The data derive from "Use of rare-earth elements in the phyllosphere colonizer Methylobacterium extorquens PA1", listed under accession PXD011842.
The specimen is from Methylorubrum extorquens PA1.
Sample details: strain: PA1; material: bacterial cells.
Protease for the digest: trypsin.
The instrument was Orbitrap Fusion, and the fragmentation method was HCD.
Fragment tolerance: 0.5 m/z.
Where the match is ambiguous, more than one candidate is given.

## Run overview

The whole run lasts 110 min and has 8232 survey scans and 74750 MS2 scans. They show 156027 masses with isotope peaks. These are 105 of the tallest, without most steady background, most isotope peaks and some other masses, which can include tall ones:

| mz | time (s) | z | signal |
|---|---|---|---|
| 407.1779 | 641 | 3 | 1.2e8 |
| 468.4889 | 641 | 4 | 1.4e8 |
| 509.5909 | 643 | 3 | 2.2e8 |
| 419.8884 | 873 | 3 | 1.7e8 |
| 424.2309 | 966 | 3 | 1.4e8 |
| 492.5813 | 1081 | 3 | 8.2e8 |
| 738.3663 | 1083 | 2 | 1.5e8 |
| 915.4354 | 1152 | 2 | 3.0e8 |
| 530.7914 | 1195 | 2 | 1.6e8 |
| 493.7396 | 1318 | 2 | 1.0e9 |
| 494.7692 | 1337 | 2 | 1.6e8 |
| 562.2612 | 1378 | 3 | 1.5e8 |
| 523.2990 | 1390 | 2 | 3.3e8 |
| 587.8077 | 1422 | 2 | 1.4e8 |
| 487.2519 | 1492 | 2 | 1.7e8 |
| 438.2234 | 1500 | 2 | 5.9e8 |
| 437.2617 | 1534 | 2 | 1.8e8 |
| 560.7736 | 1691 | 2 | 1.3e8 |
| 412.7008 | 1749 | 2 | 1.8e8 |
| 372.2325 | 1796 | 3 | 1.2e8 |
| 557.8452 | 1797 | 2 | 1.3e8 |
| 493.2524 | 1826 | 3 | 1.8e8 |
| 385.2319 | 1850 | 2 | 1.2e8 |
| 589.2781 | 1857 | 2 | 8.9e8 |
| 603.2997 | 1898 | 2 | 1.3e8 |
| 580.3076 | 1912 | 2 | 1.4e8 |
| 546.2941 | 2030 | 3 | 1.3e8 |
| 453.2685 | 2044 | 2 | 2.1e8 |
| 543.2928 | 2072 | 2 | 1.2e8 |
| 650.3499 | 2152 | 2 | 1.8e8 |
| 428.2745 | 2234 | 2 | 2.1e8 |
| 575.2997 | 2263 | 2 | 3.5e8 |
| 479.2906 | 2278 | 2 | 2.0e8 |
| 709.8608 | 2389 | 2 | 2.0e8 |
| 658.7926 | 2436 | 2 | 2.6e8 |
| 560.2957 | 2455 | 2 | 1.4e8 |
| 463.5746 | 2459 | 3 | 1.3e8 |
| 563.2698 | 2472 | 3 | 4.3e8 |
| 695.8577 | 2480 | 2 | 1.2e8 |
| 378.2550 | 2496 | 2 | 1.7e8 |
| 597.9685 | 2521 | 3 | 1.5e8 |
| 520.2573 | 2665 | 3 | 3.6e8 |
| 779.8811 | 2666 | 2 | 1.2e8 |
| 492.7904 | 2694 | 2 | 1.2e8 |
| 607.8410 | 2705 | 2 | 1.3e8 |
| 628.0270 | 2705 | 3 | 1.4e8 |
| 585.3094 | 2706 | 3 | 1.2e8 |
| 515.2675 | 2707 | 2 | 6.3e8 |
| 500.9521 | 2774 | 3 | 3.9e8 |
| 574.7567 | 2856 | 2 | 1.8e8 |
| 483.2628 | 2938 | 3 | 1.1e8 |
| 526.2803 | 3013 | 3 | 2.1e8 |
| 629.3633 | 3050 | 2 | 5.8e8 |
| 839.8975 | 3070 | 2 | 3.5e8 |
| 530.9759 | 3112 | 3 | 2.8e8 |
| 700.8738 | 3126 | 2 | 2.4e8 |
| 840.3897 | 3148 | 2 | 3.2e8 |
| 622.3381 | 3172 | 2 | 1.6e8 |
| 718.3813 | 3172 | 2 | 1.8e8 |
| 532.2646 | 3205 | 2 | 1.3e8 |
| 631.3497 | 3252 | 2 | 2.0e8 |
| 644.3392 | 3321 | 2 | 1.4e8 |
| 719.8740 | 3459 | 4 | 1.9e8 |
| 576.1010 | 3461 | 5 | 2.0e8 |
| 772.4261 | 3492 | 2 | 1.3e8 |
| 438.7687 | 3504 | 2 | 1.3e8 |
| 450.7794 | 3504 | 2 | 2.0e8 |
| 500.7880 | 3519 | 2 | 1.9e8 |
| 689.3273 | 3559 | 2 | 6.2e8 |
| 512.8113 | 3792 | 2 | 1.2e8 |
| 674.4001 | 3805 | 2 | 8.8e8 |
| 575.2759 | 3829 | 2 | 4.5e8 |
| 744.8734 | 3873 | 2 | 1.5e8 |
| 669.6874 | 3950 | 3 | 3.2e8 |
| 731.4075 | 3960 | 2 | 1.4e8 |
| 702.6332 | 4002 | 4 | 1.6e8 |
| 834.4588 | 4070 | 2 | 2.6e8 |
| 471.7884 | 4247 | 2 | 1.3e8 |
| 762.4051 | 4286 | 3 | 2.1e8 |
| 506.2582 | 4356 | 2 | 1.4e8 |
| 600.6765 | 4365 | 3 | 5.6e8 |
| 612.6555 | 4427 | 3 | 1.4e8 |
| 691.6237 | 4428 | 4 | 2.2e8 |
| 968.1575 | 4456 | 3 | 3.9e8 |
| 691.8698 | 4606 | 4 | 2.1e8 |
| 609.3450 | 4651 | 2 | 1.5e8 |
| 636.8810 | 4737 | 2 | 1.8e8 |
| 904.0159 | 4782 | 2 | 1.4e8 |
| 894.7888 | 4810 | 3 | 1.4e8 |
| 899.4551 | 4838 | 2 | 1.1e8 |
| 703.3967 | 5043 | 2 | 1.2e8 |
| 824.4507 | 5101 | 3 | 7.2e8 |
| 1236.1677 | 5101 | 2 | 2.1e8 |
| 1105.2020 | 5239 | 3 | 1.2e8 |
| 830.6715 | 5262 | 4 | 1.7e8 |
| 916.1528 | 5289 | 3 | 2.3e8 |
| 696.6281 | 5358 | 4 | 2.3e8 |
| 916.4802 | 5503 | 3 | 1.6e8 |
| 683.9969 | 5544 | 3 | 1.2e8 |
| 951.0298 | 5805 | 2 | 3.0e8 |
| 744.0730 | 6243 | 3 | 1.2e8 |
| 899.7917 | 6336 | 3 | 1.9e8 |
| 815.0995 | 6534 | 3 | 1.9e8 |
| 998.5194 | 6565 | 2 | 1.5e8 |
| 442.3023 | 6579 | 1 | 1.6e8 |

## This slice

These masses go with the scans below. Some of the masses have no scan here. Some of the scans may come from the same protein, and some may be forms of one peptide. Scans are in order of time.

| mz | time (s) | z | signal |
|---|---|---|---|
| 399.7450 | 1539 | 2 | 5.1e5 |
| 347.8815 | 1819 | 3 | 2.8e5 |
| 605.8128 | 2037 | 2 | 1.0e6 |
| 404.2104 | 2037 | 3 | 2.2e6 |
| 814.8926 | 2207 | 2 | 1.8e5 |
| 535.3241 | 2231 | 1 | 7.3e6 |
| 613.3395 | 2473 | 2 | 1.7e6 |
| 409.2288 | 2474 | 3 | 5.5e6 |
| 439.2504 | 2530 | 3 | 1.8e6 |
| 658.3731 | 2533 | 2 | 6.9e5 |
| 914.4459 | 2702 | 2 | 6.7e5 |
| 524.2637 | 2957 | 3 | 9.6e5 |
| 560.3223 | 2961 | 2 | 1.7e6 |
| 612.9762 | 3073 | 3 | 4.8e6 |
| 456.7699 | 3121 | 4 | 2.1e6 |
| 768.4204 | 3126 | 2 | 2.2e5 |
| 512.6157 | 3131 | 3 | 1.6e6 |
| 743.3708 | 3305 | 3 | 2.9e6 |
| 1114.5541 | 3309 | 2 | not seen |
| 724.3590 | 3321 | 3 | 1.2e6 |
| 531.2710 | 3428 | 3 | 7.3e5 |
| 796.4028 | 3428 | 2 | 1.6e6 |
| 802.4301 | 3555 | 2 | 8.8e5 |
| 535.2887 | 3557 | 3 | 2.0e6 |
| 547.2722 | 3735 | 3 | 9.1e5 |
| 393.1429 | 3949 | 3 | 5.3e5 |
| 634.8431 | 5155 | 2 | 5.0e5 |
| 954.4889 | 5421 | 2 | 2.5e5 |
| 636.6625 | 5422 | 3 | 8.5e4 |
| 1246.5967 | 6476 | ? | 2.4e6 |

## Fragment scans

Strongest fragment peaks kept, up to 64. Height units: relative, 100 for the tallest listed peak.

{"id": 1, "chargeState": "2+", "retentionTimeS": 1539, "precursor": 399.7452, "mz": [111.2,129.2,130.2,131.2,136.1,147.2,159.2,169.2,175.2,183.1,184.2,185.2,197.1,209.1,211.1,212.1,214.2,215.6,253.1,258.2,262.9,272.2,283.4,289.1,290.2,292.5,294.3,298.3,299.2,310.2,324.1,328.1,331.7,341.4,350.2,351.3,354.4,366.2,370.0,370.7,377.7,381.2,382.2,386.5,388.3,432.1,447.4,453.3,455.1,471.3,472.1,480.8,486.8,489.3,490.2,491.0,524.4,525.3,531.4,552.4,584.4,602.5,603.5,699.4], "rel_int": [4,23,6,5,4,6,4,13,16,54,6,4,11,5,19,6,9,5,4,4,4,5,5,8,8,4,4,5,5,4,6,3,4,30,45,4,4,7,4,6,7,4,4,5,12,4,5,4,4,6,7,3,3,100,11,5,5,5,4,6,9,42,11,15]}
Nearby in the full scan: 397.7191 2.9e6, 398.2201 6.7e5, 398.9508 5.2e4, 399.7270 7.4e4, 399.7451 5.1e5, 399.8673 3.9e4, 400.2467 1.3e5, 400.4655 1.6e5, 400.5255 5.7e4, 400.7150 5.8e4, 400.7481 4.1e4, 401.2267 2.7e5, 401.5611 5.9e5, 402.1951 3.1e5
Match: VPLTVNR
Confidence: confident
From: Serine protease (KEC54_21925, A0AAX3WDS5, Methylorubrum extorquens)
Annotated peaks:
- y4, 489.3
- y6^2+, 350.2
- y5, 602.5
- y6-H2O^2+, 341.4
- y1, 175.2
- y6, 699.4
- a2, 169.2
- y3, 388.3
- y5 M+1, 603.5
- b2, 197.1
- y4 M+1, 490.2
- y5-H2O, 584.4
- y2, 289.1
- y4-H2O, 471.3
- y2-NH3, 272.2
- b3, 310.2

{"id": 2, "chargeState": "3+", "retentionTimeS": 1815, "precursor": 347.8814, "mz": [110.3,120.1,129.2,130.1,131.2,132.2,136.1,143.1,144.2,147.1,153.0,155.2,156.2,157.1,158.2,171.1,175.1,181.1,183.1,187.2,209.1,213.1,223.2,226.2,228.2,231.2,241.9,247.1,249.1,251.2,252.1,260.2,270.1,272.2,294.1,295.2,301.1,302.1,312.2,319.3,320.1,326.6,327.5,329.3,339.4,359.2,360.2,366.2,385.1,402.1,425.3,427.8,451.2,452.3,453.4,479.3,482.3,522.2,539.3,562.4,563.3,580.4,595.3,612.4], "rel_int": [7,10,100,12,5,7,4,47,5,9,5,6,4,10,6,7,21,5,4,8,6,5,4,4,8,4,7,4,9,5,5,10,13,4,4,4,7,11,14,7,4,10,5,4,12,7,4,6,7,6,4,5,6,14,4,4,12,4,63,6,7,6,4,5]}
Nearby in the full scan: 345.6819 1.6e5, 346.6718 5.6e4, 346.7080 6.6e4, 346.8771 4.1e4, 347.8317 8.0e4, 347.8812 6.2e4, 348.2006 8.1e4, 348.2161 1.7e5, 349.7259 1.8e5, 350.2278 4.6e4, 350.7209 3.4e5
Match: no reliable match

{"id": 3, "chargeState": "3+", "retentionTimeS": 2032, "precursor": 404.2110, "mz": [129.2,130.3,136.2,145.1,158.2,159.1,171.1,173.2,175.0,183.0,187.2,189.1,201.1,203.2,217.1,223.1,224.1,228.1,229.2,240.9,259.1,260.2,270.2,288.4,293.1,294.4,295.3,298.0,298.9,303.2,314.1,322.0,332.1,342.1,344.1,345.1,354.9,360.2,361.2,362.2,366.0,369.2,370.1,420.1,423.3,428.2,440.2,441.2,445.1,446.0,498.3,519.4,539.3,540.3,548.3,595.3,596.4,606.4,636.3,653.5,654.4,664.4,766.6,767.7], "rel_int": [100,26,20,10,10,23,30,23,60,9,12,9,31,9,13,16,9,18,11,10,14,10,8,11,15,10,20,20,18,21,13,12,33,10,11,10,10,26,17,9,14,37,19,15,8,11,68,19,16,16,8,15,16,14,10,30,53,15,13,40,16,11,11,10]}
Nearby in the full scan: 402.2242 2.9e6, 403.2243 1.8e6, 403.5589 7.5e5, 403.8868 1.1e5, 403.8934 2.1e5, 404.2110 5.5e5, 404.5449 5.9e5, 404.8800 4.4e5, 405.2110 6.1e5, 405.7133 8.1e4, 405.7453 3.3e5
Match: TDDIINVAGHR
Confidence: confident
From: Propionyl-CoA synthetase (KEC54_11260, A0AAX3WKD4, Methylorubrum extorquens)
Annotated peaks:
- y4, 440.2
- y1, 175.0
- y6, 653.5
- y3, 369.2
- b3, 332.1
- y4 M+1, 441.2
- y6 M+1, 654.4
- y5, 539.3
- b4, 445.1
- b2, 217.1
- b3-H2O, 314.1
- a2, 189.1
- y5^2+, 270.2

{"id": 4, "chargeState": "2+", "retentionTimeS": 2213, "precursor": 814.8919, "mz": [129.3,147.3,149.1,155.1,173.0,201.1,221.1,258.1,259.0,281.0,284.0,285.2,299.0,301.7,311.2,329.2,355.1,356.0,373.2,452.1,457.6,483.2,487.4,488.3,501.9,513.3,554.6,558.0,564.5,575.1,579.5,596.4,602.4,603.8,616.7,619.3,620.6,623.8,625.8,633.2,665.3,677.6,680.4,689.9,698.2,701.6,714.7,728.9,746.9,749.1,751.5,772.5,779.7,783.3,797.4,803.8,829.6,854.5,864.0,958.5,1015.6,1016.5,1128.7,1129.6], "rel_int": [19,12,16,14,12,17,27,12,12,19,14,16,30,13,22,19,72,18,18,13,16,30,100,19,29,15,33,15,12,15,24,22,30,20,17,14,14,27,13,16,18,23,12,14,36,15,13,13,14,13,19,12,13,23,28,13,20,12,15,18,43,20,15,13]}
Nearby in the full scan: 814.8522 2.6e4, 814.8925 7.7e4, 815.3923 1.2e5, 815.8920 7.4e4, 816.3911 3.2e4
Match: ATEAQLGEGAVDPDQK
Confidence: confident
From: enoyl-CoA hydratase (TK0001_2491, A0A2N9AP60, Methylorubrum extorquens)
Annotated peaks:
- y4, 487.4
- y10, 1015.6
- y5, 602.4
- b5-H2O, 483.2
- b6-H2O, 596.4
- y8, 829.6
- y10 M+1, 1016.5
- y4 M+1, 488.3
- y1-H2O, 129.3
- y9, 958.5
- b4, 373.2
- y11, 1128.7
- y6, 701.6
- b2-H2O, 155.1
- y11 M+1, 1129.6
- y15^2+, 779.7
- y1, 147.3
- b2, 173.0
- y7, 772.5

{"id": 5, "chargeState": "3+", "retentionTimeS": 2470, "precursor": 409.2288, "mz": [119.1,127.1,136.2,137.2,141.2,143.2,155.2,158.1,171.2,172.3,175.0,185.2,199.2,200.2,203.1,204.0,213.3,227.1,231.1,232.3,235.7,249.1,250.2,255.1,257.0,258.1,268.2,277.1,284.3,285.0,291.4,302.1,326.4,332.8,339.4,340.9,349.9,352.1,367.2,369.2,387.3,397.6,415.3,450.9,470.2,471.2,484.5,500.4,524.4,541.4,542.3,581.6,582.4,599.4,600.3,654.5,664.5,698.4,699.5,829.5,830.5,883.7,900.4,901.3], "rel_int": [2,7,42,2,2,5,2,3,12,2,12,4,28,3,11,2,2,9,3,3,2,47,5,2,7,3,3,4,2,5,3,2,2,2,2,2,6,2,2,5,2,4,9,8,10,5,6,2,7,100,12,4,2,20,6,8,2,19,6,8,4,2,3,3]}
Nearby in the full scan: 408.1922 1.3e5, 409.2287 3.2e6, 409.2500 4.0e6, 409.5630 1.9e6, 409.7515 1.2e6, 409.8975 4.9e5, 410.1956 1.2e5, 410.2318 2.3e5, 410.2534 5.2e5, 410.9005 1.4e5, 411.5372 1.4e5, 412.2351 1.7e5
Match: LLVAMVETHGR
Confidence: confident
From: enoyl-CoA hydratase (TK0001_2491, A0A2N9AP60, Methylorubrum extorquens)
Annotated peaks:
- a2 or b4^2+, 199.2
- y5, 599.4
- y6, 698.4
- y1, 175.0
- y4, 470.2
- y7^2+, 415.3
- b2, 227.1
- y7, 829.5
- y8^2+, 450.9
- y6 M+1, 699.5
- y5 M+1, 600.3
- y6^2+, 349.9
- y3, 369.2
- y7 M+1, 830.5
- y2, 232.3
- y8, 900.4

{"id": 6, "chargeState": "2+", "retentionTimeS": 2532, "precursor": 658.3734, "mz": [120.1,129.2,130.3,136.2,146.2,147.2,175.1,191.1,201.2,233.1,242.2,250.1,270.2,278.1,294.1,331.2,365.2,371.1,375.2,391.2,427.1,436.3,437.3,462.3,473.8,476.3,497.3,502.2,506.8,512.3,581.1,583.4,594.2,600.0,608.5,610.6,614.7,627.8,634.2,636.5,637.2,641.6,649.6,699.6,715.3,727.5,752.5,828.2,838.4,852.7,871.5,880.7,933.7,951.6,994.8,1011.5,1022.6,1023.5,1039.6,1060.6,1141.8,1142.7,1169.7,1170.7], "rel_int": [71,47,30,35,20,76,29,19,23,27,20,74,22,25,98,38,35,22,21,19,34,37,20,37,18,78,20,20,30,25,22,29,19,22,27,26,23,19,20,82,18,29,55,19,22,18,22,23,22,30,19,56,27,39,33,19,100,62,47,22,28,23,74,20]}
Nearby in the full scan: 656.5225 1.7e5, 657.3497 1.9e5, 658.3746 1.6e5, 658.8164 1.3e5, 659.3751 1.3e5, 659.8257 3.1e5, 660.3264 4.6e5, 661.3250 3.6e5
Match: VREEIGPVAAFK
Confidence: confident
From: Propionyl-CoA synthetase (KEC54_11260, A0AAX3WKD4, Methylorubrum extorquens)
Annotated peaks:
- b10, 1022.6
- y2, 294.1
- b9^2+, 476.3
- y1, 147.2
- b11, 1169.7
- imm F, 120.1
- b10 M+1, 1023.5
- b8, 880.7
- parent-H2O^2+, 649.6
- y1-H2O, 129.2
- b9, 951.6
- y4, 436.3
- y3, 365.2
- y10, 1060.6
- b4-NH3, 497.3
- b11 M+1, 1170.7

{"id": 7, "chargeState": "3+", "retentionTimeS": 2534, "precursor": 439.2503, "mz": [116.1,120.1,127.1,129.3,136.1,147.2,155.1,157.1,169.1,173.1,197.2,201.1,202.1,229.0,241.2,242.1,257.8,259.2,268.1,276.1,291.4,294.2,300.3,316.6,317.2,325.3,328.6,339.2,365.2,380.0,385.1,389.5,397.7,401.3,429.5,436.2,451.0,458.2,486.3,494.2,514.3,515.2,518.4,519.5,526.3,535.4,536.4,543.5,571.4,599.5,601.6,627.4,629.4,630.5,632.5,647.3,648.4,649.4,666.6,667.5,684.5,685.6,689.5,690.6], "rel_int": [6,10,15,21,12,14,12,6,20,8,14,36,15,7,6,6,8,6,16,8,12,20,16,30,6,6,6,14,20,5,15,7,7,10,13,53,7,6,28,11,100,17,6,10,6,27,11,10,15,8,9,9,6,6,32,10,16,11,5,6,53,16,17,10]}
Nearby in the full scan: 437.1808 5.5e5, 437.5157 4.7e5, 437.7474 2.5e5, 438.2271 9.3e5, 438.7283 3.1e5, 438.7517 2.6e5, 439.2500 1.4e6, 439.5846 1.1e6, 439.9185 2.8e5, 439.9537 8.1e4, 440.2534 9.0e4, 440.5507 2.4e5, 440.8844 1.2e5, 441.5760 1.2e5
Same neutral mass as scan 6, in a different charge state and at about the same time. Shared peaks include scan 6's y1, y2, y3 and y4.
Match: VREEIGPVAAFK
Confidence: confident
From: Propionyl-CoA synthetase (KEC54_11260, A0AAX3WKD4, Methylorubrum extorquens)
Annotated peaks:
- b4, 514.3
- y4, 436.2
- b6, 684.5
- y6, 632.5
- y6^2+, 316.6
- y5, 535.4
- y2, 294.2
- y3, 365.2
- y7, 689.5
- b4 M+1, 515.2
- b6 M+1, 685.6
- b3, 385.1
- y1, 147.2
- y5 M+1, 536.4
- imm F, 120.1
- y7 M+1, 690.6
- b5, 627.4
- b4^2+, 257.8
- y2-H2O, 276.1
- y5-NH3, 518.4

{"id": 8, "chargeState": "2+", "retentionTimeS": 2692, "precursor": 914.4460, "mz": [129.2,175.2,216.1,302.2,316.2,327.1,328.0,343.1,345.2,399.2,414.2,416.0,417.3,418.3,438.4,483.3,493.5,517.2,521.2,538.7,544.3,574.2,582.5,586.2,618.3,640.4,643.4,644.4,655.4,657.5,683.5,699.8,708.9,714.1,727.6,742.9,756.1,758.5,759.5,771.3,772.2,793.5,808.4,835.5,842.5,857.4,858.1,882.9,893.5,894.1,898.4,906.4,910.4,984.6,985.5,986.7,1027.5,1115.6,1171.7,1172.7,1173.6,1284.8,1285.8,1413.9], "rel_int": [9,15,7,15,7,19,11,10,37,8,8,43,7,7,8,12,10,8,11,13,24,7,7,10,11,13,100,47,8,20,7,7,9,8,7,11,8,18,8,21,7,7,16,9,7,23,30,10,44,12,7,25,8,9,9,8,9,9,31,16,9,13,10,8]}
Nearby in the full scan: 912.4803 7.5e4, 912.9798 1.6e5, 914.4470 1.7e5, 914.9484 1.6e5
Match: (carb)-ATEAQLGEGAVDPDQKR
Confidence: fairly confident
From: enoyl-CoA hydratase (TK0001_2491, A0A2N9AP60, Methylorubrum extorquens)
Annotated peaks:
- y5, 643.4
- y5 M+1, 644.4
- b4, 416.0
- b3, 345.2
- y11, 1171.7
- b5, 544.3
- y7, 857.4
- b6, 657.5
- b3-H2O, 327.1
- y6, 758.5
- y11 M+1, 1172.7
- y1, 175.2
- b6-NH3, 640.4
- y12, 1284.8
- y12 M+1, 1285.8
- y9^2+, 493.5
- y3-NH3, 414.2
- y6 M+1, 759.5
- b4-NH3, 399.2
- b2, 216.1

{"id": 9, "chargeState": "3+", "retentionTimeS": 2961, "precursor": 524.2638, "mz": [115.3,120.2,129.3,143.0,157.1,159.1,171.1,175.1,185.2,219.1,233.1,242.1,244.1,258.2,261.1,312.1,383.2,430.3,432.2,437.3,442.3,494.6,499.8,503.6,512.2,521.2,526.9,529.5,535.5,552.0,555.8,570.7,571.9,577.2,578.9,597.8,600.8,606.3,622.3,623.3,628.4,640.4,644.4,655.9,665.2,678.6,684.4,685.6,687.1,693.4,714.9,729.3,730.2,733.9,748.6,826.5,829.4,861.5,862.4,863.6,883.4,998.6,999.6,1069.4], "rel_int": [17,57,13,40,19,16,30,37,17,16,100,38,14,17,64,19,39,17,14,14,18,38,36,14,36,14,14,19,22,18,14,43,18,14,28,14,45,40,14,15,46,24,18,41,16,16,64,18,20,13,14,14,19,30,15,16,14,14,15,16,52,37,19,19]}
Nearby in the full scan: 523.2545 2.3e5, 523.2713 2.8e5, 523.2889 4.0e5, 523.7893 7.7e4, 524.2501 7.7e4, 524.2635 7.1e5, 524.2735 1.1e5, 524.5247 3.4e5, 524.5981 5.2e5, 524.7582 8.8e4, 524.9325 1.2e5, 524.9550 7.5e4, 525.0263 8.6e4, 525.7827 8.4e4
Match: IFVAAADGWQEAHR
Confidence: confident
From: Formyl transferase (KEC54_06055, A0AAX3WKS8, Methylorubrum extorquens)
Annotated peaks:
- a2, 233.1
- b2, 261.1
- imm F, 120.2
- y7, 883.4
- y10^2+, 570.7
- y12^2+, 655.9
- y11^2+, 606.3
- y3, 383.2
- y1, 175.1
- y4, 512.2
- y8^2+, 499.8
- y5, 640.4
- y9^2+, 535.5
- y2, 312.1
- y9, 1069.4
- y7^2+, 442.3
- y6, 826.5
- imm W, 159.1
- y13^2+, 729.3
- y5-H2O, 622.3

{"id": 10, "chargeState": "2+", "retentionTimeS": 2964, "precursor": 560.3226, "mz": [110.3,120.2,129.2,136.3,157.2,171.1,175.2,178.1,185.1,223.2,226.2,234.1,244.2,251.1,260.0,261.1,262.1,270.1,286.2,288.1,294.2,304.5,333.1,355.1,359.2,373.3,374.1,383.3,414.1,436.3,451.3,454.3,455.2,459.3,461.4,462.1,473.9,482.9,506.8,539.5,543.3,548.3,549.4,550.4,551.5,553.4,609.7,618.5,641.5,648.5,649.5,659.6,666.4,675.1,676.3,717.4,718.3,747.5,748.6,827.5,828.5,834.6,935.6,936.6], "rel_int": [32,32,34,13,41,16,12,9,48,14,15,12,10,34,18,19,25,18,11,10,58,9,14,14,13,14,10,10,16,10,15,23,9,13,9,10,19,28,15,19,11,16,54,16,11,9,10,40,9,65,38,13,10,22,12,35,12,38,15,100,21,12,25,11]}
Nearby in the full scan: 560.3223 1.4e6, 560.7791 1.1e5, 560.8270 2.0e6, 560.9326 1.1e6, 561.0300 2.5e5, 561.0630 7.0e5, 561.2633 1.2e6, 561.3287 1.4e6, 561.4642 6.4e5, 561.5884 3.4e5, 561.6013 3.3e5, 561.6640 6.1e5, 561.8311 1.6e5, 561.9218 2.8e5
Match: ALTSVVSLSSR
Confidence: confident
From: Serine protease (KEC54_21925, A0AAX3WDS5, Methylorubrum extorquens)
Annotated peaks:
- y6, 648.5
- y5, 549.4
- b2, 185.1
- a2, 157.2
- y7, 747.5
- y9, 935.6
- y2, 262.1
- b5-H2O, 454.3
- y5 M+1, 550.4
- y7 M+1, 748.6
- b4, 373.3
- y8, 834.6
- y1, 175.2
- y9 M+1, 936.6
- b3, 286.2
- y4, 462.1
- y2-H2O, 244.2
- b5-H2O M+1, 455.2
- b6-H2O, 553.4

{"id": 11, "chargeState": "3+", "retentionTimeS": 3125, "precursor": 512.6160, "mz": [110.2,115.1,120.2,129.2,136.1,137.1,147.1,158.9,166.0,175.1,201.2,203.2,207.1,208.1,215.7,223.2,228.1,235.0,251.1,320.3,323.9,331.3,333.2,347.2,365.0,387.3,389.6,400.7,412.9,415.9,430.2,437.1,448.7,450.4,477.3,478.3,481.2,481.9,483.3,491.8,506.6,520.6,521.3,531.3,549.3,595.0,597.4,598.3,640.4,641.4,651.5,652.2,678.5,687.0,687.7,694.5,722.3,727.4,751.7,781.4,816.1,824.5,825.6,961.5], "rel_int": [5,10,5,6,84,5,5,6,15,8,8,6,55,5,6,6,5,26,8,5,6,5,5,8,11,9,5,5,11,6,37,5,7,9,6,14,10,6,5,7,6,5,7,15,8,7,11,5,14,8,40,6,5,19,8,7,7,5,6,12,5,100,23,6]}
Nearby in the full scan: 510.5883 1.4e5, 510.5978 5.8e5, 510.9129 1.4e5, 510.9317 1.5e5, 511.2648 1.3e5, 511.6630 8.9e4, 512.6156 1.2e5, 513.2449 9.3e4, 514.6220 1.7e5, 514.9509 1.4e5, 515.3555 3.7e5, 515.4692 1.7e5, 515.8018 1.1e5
Match: YALNLHPSPLPTGR
Confidence: confident
From: Formyl transferase (KEC54_06055, A0AAX3WKS8, Methylorubrum extorquens)
Annotated peaks:
- y8, 824.5
- imm Y, 136.1
- a2, 207.1
- y12^2+, 651.5
- y4, 430.2
- b2, 235.0
- y8 M+1, 825.6
- y13^2+, 687.0
- y6, 640.4
- a7, 781.4
- y8^2+, 412.9
- y9^2+, 481.2
- y1, 175.1
- y11^2+, 595.0
- b8^2+, 448.7
- y9, 961.5
- y4^2+, 215.7
- y7, 727.4
- y3, 333.2
- imm H, 110.2

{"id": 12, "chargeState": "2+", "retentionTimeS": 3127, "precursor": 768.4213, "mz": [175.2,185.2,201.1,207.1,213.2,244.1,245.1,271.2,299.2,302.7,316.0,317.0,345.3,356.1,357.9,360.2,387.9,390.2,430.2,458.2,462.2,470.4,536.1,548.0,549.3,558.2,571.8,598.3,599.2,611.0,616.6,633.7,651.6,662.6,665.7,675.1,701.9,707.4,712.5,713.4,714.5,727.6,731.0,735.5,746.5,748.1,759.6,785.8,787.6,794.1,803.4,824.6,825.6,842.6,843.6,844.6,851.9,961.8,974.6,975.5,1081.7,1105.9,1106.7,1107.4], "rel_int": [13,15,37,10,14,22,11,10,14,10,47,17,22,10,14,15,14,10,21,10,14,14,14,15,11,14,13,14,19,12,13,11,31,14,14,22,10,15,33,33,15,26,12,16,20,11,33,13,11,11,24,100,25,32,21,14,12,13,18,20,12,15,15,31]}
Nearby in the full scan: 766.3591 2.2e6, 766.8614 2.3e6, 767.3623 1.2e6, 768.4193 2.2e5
Same neutral mass as scan 11, in a different charge state and at about the same time. Shared peaks include scan 11's y1, y4, y7, y8 and y12^2+.
Match: YALNLHPSPLPTGR
Confidence: fairly confident
From: Formyl transferase (KEC54_06055, A0AAX3WKS8, Methylorubrum extorquens)
Annotated peaks:
- y8, 824.6
- b6, 712.5
- parent-H2O^2+, 759.6
- y12^2+, 651.6
- y7, 727.6
- y8 M+1, 825.6
- y4, 430.2
- b10, 1106.7
- y1, 175.2

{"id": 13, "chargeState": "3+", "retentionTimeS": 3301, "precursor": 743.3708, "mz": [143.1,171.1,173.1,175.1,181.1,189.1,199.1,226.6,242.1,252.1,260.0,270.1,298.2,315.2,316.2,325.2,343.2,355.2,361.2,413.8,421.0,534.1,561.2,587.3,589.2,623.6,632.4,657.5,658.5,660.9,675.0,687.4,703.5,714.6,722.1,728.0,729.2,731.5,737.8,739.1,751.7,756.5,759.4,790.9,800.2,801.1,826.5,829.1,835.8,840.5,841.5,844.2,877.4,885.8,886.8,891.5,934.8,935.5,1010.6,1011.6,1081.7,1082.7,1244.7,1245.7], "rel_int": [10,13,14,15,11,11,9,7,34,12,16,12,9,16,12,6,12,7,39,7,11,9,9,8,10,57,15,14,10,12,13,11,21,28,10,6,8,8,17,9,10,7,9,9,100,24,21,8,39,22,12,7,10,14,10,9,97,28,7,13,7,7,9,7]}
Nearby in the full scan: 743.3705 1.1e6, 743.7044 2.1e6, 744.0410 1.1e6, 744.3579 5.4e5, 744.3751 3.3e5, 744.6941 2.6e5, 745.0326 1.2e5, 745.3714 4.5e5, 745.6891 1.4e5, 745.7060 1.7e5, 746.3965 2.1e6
Match: STATPTAPEGAYAAVHAASLADR
Confidence: confident
From: a variant or close relative of Propionyl-CoA synthetase (KEC54_11260, A0AAX3WKD4, Methylorubrum extorquens)
Annotated peaks:
- y16^2+, 800.2
- y19^2+ or b20^2+, 934.8
- y3 or b4, 361.2
- y17^2+, 835.8
- b3-H2O, 242.1
- y22^3+, 714.6
- y8, 840.5
- y7, 703.5
- b3, 260.0
- y6, 632.4
- y1, 175.1
- y18^2+, 885.8
- b2-H2O, 171.1
- y8 M+1, 841.5
- y3-H2O or b4-H2O, 343.2
- b2, 189.1
- y3^2+ or b4^2+, 181.1
- y15^2+, 751.7
- y5, 561.2
- y12, 1244.7
- y10, 1010.6
- y11, 1081.7
- y12 M+1, 1245.7

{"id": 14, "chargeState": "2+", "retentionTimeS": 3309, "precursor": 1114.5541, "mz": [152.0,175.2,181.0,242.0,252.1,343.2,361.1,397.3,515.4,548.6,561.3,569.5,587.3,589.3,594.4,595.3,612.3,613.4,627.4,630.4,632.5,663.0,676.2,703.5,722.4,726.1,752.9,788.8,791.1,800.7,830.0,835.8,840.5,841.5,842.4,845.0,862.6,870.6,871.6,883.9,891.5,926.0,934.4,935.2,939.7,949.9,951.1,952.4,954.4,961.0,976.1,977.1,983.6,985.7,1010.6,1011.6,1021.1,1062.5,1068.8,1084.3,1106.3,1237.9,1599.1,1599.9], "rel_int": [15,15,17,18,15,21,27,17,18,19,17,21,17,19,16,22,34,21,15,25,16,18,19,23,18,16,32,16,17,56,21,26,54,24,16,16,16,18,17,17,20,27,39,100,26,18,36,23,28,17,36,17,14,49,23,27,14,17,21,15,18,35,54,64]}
Same neutral mass as scan 13, at another charge and at about the same time. Recurring here: scan 13's y1, y5, y6, y7, y8, y10 and y17^2+.
Match: STATPTAPEGAYAAVHAASLADR
Confidence: confident
From: a variant or close relative of Propionyl-CoA synthetase (KEC54_11260, A0AAX3WKD4, Methylorubrum extorquens)
Annotated peaks:
- y8, 840.5
- y16, 1599.1
- y19^2+ or b20^2+, 934.4
- y20-H2O^2+, 976.1
- b7-H2O, 612.3
- y3 or b4, 361.1
- y9, 939.7
- y17^2+, 835.8
- b7, 630.4
- y8 M+1, 841.5
- y7, 703.5
- y10, 1010.6
- b4-H2O or y3-H2O, 343.2
- b3-H2O, 242.0
- y5, 561.3
- y6, 632.5
- y1, 175.2

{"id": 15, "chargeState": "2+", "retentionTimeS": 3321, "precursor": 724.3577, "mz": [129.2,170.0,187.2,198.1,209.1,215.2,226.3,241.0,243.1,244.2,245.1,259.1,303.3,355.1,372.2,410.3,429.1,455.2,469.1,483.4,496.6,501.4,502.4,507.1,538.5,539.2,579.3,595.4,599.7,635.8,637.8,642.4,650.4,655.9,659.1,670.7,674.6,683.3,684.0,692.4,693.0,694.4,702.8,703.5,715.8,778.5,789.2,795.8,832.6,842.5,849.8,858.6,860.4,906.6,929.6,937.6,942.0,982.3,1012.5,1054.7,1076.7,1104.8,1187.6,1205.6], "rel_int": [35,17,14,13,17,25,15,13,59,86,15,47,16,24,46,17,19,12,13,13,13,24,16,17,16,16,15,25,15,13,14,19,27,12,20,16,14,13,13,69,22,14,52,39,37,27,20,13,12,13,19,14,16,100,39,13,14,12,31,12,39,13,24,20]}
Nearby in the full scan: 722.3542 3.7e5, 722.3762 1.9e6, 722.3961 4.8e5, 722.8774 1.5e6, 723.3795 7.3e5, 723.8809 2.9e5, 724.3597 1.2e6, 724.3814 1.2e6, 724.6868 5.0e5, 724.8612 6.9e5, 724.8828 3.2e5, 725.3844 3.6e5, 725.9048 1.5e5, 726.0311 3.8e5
Match: none found

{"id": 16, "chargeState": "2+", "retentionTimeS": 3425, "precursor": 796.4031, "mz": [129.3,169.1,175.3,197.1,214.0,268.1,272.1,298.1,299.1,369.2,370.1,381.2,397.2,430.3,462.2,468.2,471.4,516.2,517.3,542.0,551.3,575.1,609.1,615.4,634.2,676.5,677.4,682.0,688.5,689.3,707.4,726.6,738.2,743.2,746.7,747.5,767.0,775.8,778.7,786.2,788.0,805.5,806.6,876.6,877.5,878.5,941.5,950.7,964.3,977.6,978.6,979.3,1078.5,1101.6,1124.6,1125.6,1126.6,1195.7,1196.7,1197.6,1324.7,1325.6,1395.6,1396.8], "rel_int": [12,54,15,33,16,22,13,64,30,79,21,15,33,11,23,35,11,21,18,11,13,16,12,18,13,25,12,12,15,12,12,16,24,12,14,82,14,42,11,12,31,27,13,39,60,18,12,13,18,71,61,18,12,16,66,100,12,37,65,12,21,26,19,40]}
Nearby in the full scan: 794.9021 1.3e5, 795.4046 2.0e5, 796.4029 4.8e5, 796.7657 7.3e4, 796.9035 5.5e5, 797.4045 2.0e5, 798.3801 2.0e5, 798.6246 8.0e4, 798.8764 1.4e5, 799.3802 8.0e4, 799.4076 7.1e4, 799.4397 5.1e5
Match: VPAEAFTAETLGTER
Confidence: confident
From: Serine protease (KEC54_21925, A0AAX3WDS5, Methylorubrum extorquens)
Annotated peaks:
- a4, 369.2
- y9, 977.6
- y10, 1124.6
- a2, 169.1
- y8, 876.6
- y11, 1195.7
- b5, 468.2
- b4, 397.2
- b2, 197.1
- y7, 805.5
- y6, 676.5
- y4, 462.2
- b3, 268.1
- y12, 1324.7
- y13, 1395.6
- b6, 615.4
- y5, 575.1
- y1, 175.3
- y7 M+1, 806.6
- y6 M+1, 677.4

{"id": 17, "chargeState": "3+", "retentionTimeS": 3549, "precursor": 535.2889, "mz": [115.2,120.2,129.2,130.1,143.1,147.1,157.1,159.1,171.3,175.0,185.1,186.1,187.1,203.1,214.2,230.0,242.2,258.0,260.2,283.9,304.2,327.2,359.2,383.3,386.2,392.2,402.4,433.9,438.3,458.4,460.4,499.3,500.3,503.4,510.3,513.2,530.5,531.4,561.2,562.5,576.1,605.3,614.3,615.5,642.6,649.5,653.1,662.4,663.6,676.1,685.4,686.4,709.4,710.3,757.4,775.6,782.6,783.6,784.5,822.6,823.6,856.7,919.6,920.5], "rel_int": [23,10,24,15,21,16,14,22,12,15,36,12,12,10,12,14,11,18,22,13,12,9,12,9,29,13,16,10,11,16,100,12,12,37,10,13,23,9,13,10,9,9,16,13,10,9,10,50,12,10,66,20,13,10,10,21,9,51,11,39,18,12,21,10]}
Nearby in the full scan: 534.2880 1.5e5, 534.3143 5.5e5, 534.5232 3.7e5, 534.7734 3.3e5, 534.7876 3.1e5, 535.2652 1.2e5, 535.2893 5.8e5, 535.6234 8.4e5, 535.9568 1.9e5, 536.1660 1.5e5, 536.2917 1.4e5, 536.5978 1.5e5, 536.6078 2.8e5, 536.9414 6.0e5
Match: DALKGEAPC(cam)GFVVLK
Confidence: confident
From: Propionyl-CoA synthetase (KEC54_11260, A0AAX3WKD4, Methylorubrum extorquens)
Annotated peaks:
- y8^2+, 460.4
- b7, 685.4
- y6, 662.4
- y7, 822.6
- y1-H2O, 129.2
- a2, 159.1
- y2, 260.2
- y8, 919.6
- b7 M+1, 686.4
- y7 M+1, 823.6
- y1, 147.1
- b6, 614.3
- y4, 458.4
- b8^2+, 392.2
- y13^2+, 709.4
- b10^2+, 500.3
- y3, 359.2
- y6 M+1, 663.6
- y2-H2O, 242.2
- y12^2+, 653.1
- y8 M+1, 920.5
- imm F, 120.2
- y5, 605.3

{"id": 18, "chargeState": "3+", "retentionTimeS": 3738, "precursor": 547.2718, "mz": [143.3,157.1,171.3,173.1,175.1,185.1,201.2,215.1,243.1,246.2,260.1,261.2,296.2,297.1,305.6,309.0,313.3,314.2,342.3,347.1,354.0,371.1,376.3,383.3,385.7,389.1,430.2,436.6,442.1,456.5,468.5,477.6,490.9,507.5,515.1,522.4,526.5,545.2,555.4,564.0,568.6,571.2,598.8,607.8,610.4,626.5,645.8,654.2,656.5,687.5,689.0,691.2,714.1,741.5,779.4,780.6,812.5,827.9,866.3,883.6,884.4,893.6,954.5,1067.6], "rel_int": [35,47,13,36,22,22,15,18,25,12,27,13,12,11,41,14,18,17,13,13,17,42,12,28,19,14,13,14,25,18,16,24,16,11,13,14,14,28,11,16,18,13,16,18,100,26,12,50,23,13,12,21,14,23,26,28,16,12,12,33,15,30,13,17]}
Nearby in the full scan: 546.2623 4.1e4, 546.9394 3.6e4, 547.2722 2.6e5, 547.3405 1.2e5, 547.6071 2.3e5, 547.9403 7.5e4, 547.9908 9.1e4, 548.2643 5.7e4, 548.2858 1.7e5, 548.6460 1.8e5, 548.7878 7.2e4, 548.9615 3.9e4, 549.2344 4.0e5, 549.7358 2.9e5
Match: ALMQELAAADGWHAR
Confidence: confident
From: SDR family oxidoreductase (KEC54_06370, A0AAX3WJZ0, Methylorubrum extorquens)
Annotated peaks:
- a2 or y1-H2O, 157.1
- y8, 883.6
- y3, 383.3
- y5, 626.5
- y6, 741.5
- b2, 185.1
- y1, 175.1
- y10, 1067.6
- y7, 812.5
- y11^2+, 598.8
- y8 M+1, 884.4
- y9, 954.5
- y2, 246.2
- b5-H2O, 555.4

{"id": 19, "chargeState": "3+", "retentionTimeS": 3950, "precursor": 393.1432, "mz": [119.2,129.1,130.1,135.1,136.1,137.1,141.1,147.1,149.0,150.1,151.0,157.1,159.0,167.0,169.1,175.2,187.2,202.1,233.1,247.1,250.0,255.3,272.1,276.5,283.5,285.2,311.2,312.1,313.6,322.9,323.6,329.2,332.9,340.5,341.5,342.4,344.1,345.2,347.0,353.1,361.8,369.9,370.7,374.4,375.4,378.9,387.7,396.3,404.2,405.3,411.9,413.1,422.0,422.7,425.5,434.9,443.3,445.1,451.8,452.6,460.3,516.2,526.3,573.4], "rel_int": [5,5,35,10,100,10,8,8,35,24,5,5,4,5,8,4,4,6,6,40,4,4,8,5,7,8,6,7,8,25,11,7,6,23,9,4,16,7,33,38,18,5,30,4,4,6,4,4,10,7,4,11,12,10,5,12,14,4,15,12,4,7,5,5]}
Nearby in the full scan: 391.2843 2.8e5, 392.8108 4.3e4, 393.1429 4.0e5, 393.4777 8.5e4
Match: no peptide assigned

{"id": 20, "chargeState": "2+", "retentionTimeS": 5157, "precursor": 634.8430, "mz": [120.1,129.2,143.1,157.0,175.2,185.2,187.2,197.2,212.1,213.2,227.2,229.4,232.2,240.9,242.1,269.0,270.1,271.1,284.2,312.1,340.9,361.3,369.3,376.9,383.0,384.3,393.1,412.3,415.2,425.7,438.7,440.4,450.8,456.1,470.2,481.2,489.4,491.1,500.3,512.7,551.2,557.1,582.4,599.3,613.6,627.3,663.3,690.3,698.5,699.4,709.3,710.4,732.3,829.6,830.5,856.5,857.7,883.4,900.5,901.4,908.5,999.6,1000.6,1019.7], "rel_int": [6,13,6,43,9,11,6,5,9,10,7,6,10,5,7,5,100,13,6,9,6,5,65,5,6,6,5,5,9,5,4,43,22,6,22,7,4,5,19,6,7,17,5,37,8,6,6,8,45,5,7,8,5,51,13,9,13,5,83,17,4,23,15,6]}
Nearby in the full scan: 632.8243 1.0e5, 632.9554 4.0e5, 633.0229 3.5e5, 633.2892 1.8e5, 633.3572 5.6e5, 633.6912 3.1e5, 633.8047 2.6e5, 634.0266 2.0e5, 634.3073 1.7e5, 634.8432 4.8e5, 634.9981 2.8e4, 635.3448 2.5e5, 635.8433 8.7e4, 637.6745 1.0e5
Relative to scan 5, the neutral mass is about 43.01 Da heavier. Shared peaks include that scan's y2, y4, y5, y6, y7, y7^2+, y8 and y8^2+. Shifted by that mass: scan 5's b2 to 270.1.
Match: (carb)-LLVAMVETHGR
Confidence: fairly confident
From: enoyl-CoA hydratase (TK0001_2491, A0A2N9AP60, Methylorubrum extorquens)
Annotated peaks:
- b2, 270.1
- y8, 900.5
- y3 or b3, 369.3
- y7, 829.6
- y6, 698.5
- b1, 157.0
- b4, 440.4
- y5, 599.3
- y9, 999.6
- y8^2+, 450.8
- y4, 470.2
- y9^2+, 500.3
- y8 M+1, 901.4
- y10^2+, 557.1
- y9 M+1, 1000.6
- a1, 129.2
- y7 M+1, 830.5
- y2, 232.2
- y1, 175.2
- y7^2+, 415.2
- b9-H2O, 1019.7
- a4, 412.3
- y6 M+1, 699.4
- y5-NH3, 582.4

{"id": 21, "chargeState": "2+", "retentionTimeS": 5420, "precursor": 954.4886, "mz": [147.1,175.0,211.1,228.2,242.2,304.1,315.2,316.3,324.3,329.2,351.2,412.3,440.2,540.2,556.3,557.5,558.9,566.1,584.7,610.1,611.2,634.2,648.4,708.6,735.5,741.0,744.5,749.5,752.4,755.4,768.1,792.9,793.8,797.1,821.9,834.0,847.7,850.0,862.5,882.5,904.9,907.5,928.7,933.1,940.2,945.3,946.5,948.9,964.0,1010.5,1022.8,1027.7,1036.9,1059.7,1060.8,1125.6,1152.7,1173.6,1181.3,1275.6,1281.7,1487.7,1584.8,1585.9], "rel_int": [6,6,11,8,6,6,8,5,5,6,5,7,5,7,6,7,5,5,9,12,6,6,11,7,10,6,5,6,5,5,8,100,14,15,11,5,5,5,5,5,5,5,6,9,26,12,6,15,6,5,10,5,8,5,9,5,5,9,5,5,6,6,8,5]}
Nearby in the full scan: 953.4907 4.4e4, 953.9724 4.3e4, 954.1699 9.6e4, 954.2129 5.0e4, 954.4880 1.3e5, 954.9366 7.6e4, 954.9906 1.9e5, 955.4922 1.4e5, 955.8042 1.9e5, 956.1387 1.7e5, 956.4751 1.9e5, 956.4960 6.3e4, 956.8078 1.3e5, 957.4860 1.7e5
Match: LPLPPGC(cam)LPTLWGSDER
Confidence: confident
From: Propionyl-CoA synthetase (KEC54_11260, A0AAX3WKD4, Methylorubrum extorquens)
Annotated peaks:
- y14^2+, 792.9
- b2, 211.1
- b7, 735.5
- y10, 1173.6
- y9, 1060.8
- y14, 1584.8
- b6-H2O, 557.5
- y6, 749.5
- y13, 1487.7
- y1, 175.0
- y2, 304.1
- y14 M+1, 1585.9
- y7, 862.5
- y13^2+, 744.5
- b3, 324.3

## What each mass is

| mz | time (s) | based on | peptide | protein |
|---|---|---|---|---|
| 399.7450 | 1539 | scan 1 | VPLTVNR | Serine protease (A0AAX3WDS5) |
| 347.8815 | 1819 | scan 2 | not assigned | - |
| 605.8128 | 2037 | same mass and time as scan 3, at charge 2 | TDDIINVAGHR | Propionyl-CoA synthetase (A0AAX3WKD4) |
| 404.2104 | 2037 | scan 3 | TDDIINVAGHR | Propionyl-CoA synthetase (A0AAX3WKD4) |
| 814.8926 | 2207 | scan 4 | ATEAQLGEGAVDPDQK | enoyl-CoA hydratase (A0A2N9AP60) |
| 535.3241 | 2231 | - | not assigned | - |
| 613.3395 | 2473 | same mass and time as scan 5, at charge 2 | LLVAMVETHGR | enoyl-CoA hydratase (A0A2N9AP60) |
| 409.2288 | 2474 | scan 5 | LLVAMVETHGR | enoyl-CoA hydratase (A0A2N9AP60) |
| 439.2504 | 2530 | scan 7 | VREEIGPVAAFK | Propionyl-CoA synthetase (A0AAX3WKD4) |
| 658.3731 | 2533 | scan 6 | VREEIGPVAAFK | Propionyl-CoA synthetase (A0AAX3WKD4) |
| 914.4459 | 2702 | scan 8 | (carb)-ATEAQLGEGAVDPDQKR | enoyl-CoA hydratase (A0A2N9AP60) |
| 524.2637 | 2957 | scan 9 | IFVAAADGWQEAHR | Formyl transferase (A0AAX3WKS8) |
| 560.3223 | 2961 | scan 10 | ALTSVVSLSSR | Serine protease (A0AAX3WDS5) |
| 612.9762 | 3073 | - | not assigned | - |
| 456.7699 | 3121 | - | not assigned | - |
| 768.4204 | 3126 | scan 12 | YALNLHPSPLPTGR | Formyl transferase (A0AAX3WKS8) |
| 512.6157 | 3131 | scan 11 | YALNLHPSPLPTGR | Formyl transferase (A0AAX3WKS8) |
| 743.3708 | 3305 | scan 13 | STATPTAPEGAYAAVHAASLADR | a variant or close relative of Propionyl-CoA synthetase (A0AAX3WKD4) |
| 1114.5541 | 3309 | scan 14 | STATPTAPEGAYAAVHAASLADR | a variant or close relative of Propionyl-CoA synthetase (A0AAX3WKD4) |
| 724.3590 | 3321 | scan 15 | not assigned | - |
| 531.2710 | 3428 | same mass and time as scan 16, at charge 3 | VPAEAFTAETLGTER | Serine protease (A0AAX3WDS5) |
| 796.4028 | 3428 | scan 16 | VPAEAFTAETLGTER | Serine protease (A0AAX3WDS5) |
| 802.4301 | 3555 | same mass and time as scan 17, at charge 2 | DALKGEAPC(cam)GFVVLK | Propionyl-CoA synthetase (A0AAX3WKD4) |
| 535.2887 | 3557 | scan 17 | DALKGEAPC(cam)GFVVLK | Propionyl-CoA synthetase (A0AAX3WKD4) |
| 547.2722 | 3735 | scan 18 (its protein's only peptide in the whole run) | ALMQELAAADGWHAR | SDR family oxidoreductase (A0AAX3WJZ0) (rests on one peptide) |
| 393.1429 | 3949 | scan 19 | not assigned | - |
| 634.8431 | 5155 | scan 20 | (carb)-LLVAMVETHGR | enoyl-CoA hydratase (A0A2N9AP60) |
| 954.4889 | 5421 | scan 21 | LPLPPGC(cam)LPTLWGSDER | Propionyl-CoA synthetase (A0AAX3WKD4) |
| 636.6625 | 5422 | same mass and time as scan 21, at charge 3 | LPLPPGC(cam)LPTLWGSDER | Propionyl-CoA synthetase (A0AAX3WKD4) |
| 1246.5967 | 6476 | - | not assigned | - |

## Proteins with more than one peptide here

- Scans 1, 10 and 16: 3 peptides of Serine protease (KEC54_21925, A0AAX3WDS5, Methylorubrum extorquens). These scans cover residues 27-52 and 294-300 of its 324 residues.
- Scans 3, 6, 7, 13, 14, 17 and 21: 5 peptides of Propionyl-CoA synthetase (KEC54_11260, A0AAX3WKD4, Methylorubrum extorquens) or of its close relatives.
- Scans 4, 5, 8 and 20: 3 peptides of enoyl-CoA hydratase (TK0001_2491, A0A2N9AP60, Methylorubrum extorquens). These scans cover residues 569-596 of its 733 residues.
- Scans 9, 11 and 12: 2 peptides of Formyl transferase (KEC54_06055, A0AAX3WKS8, Methylorubrum extorquens). These scans cover residues 95-108 and 234-247 of its 288 residues.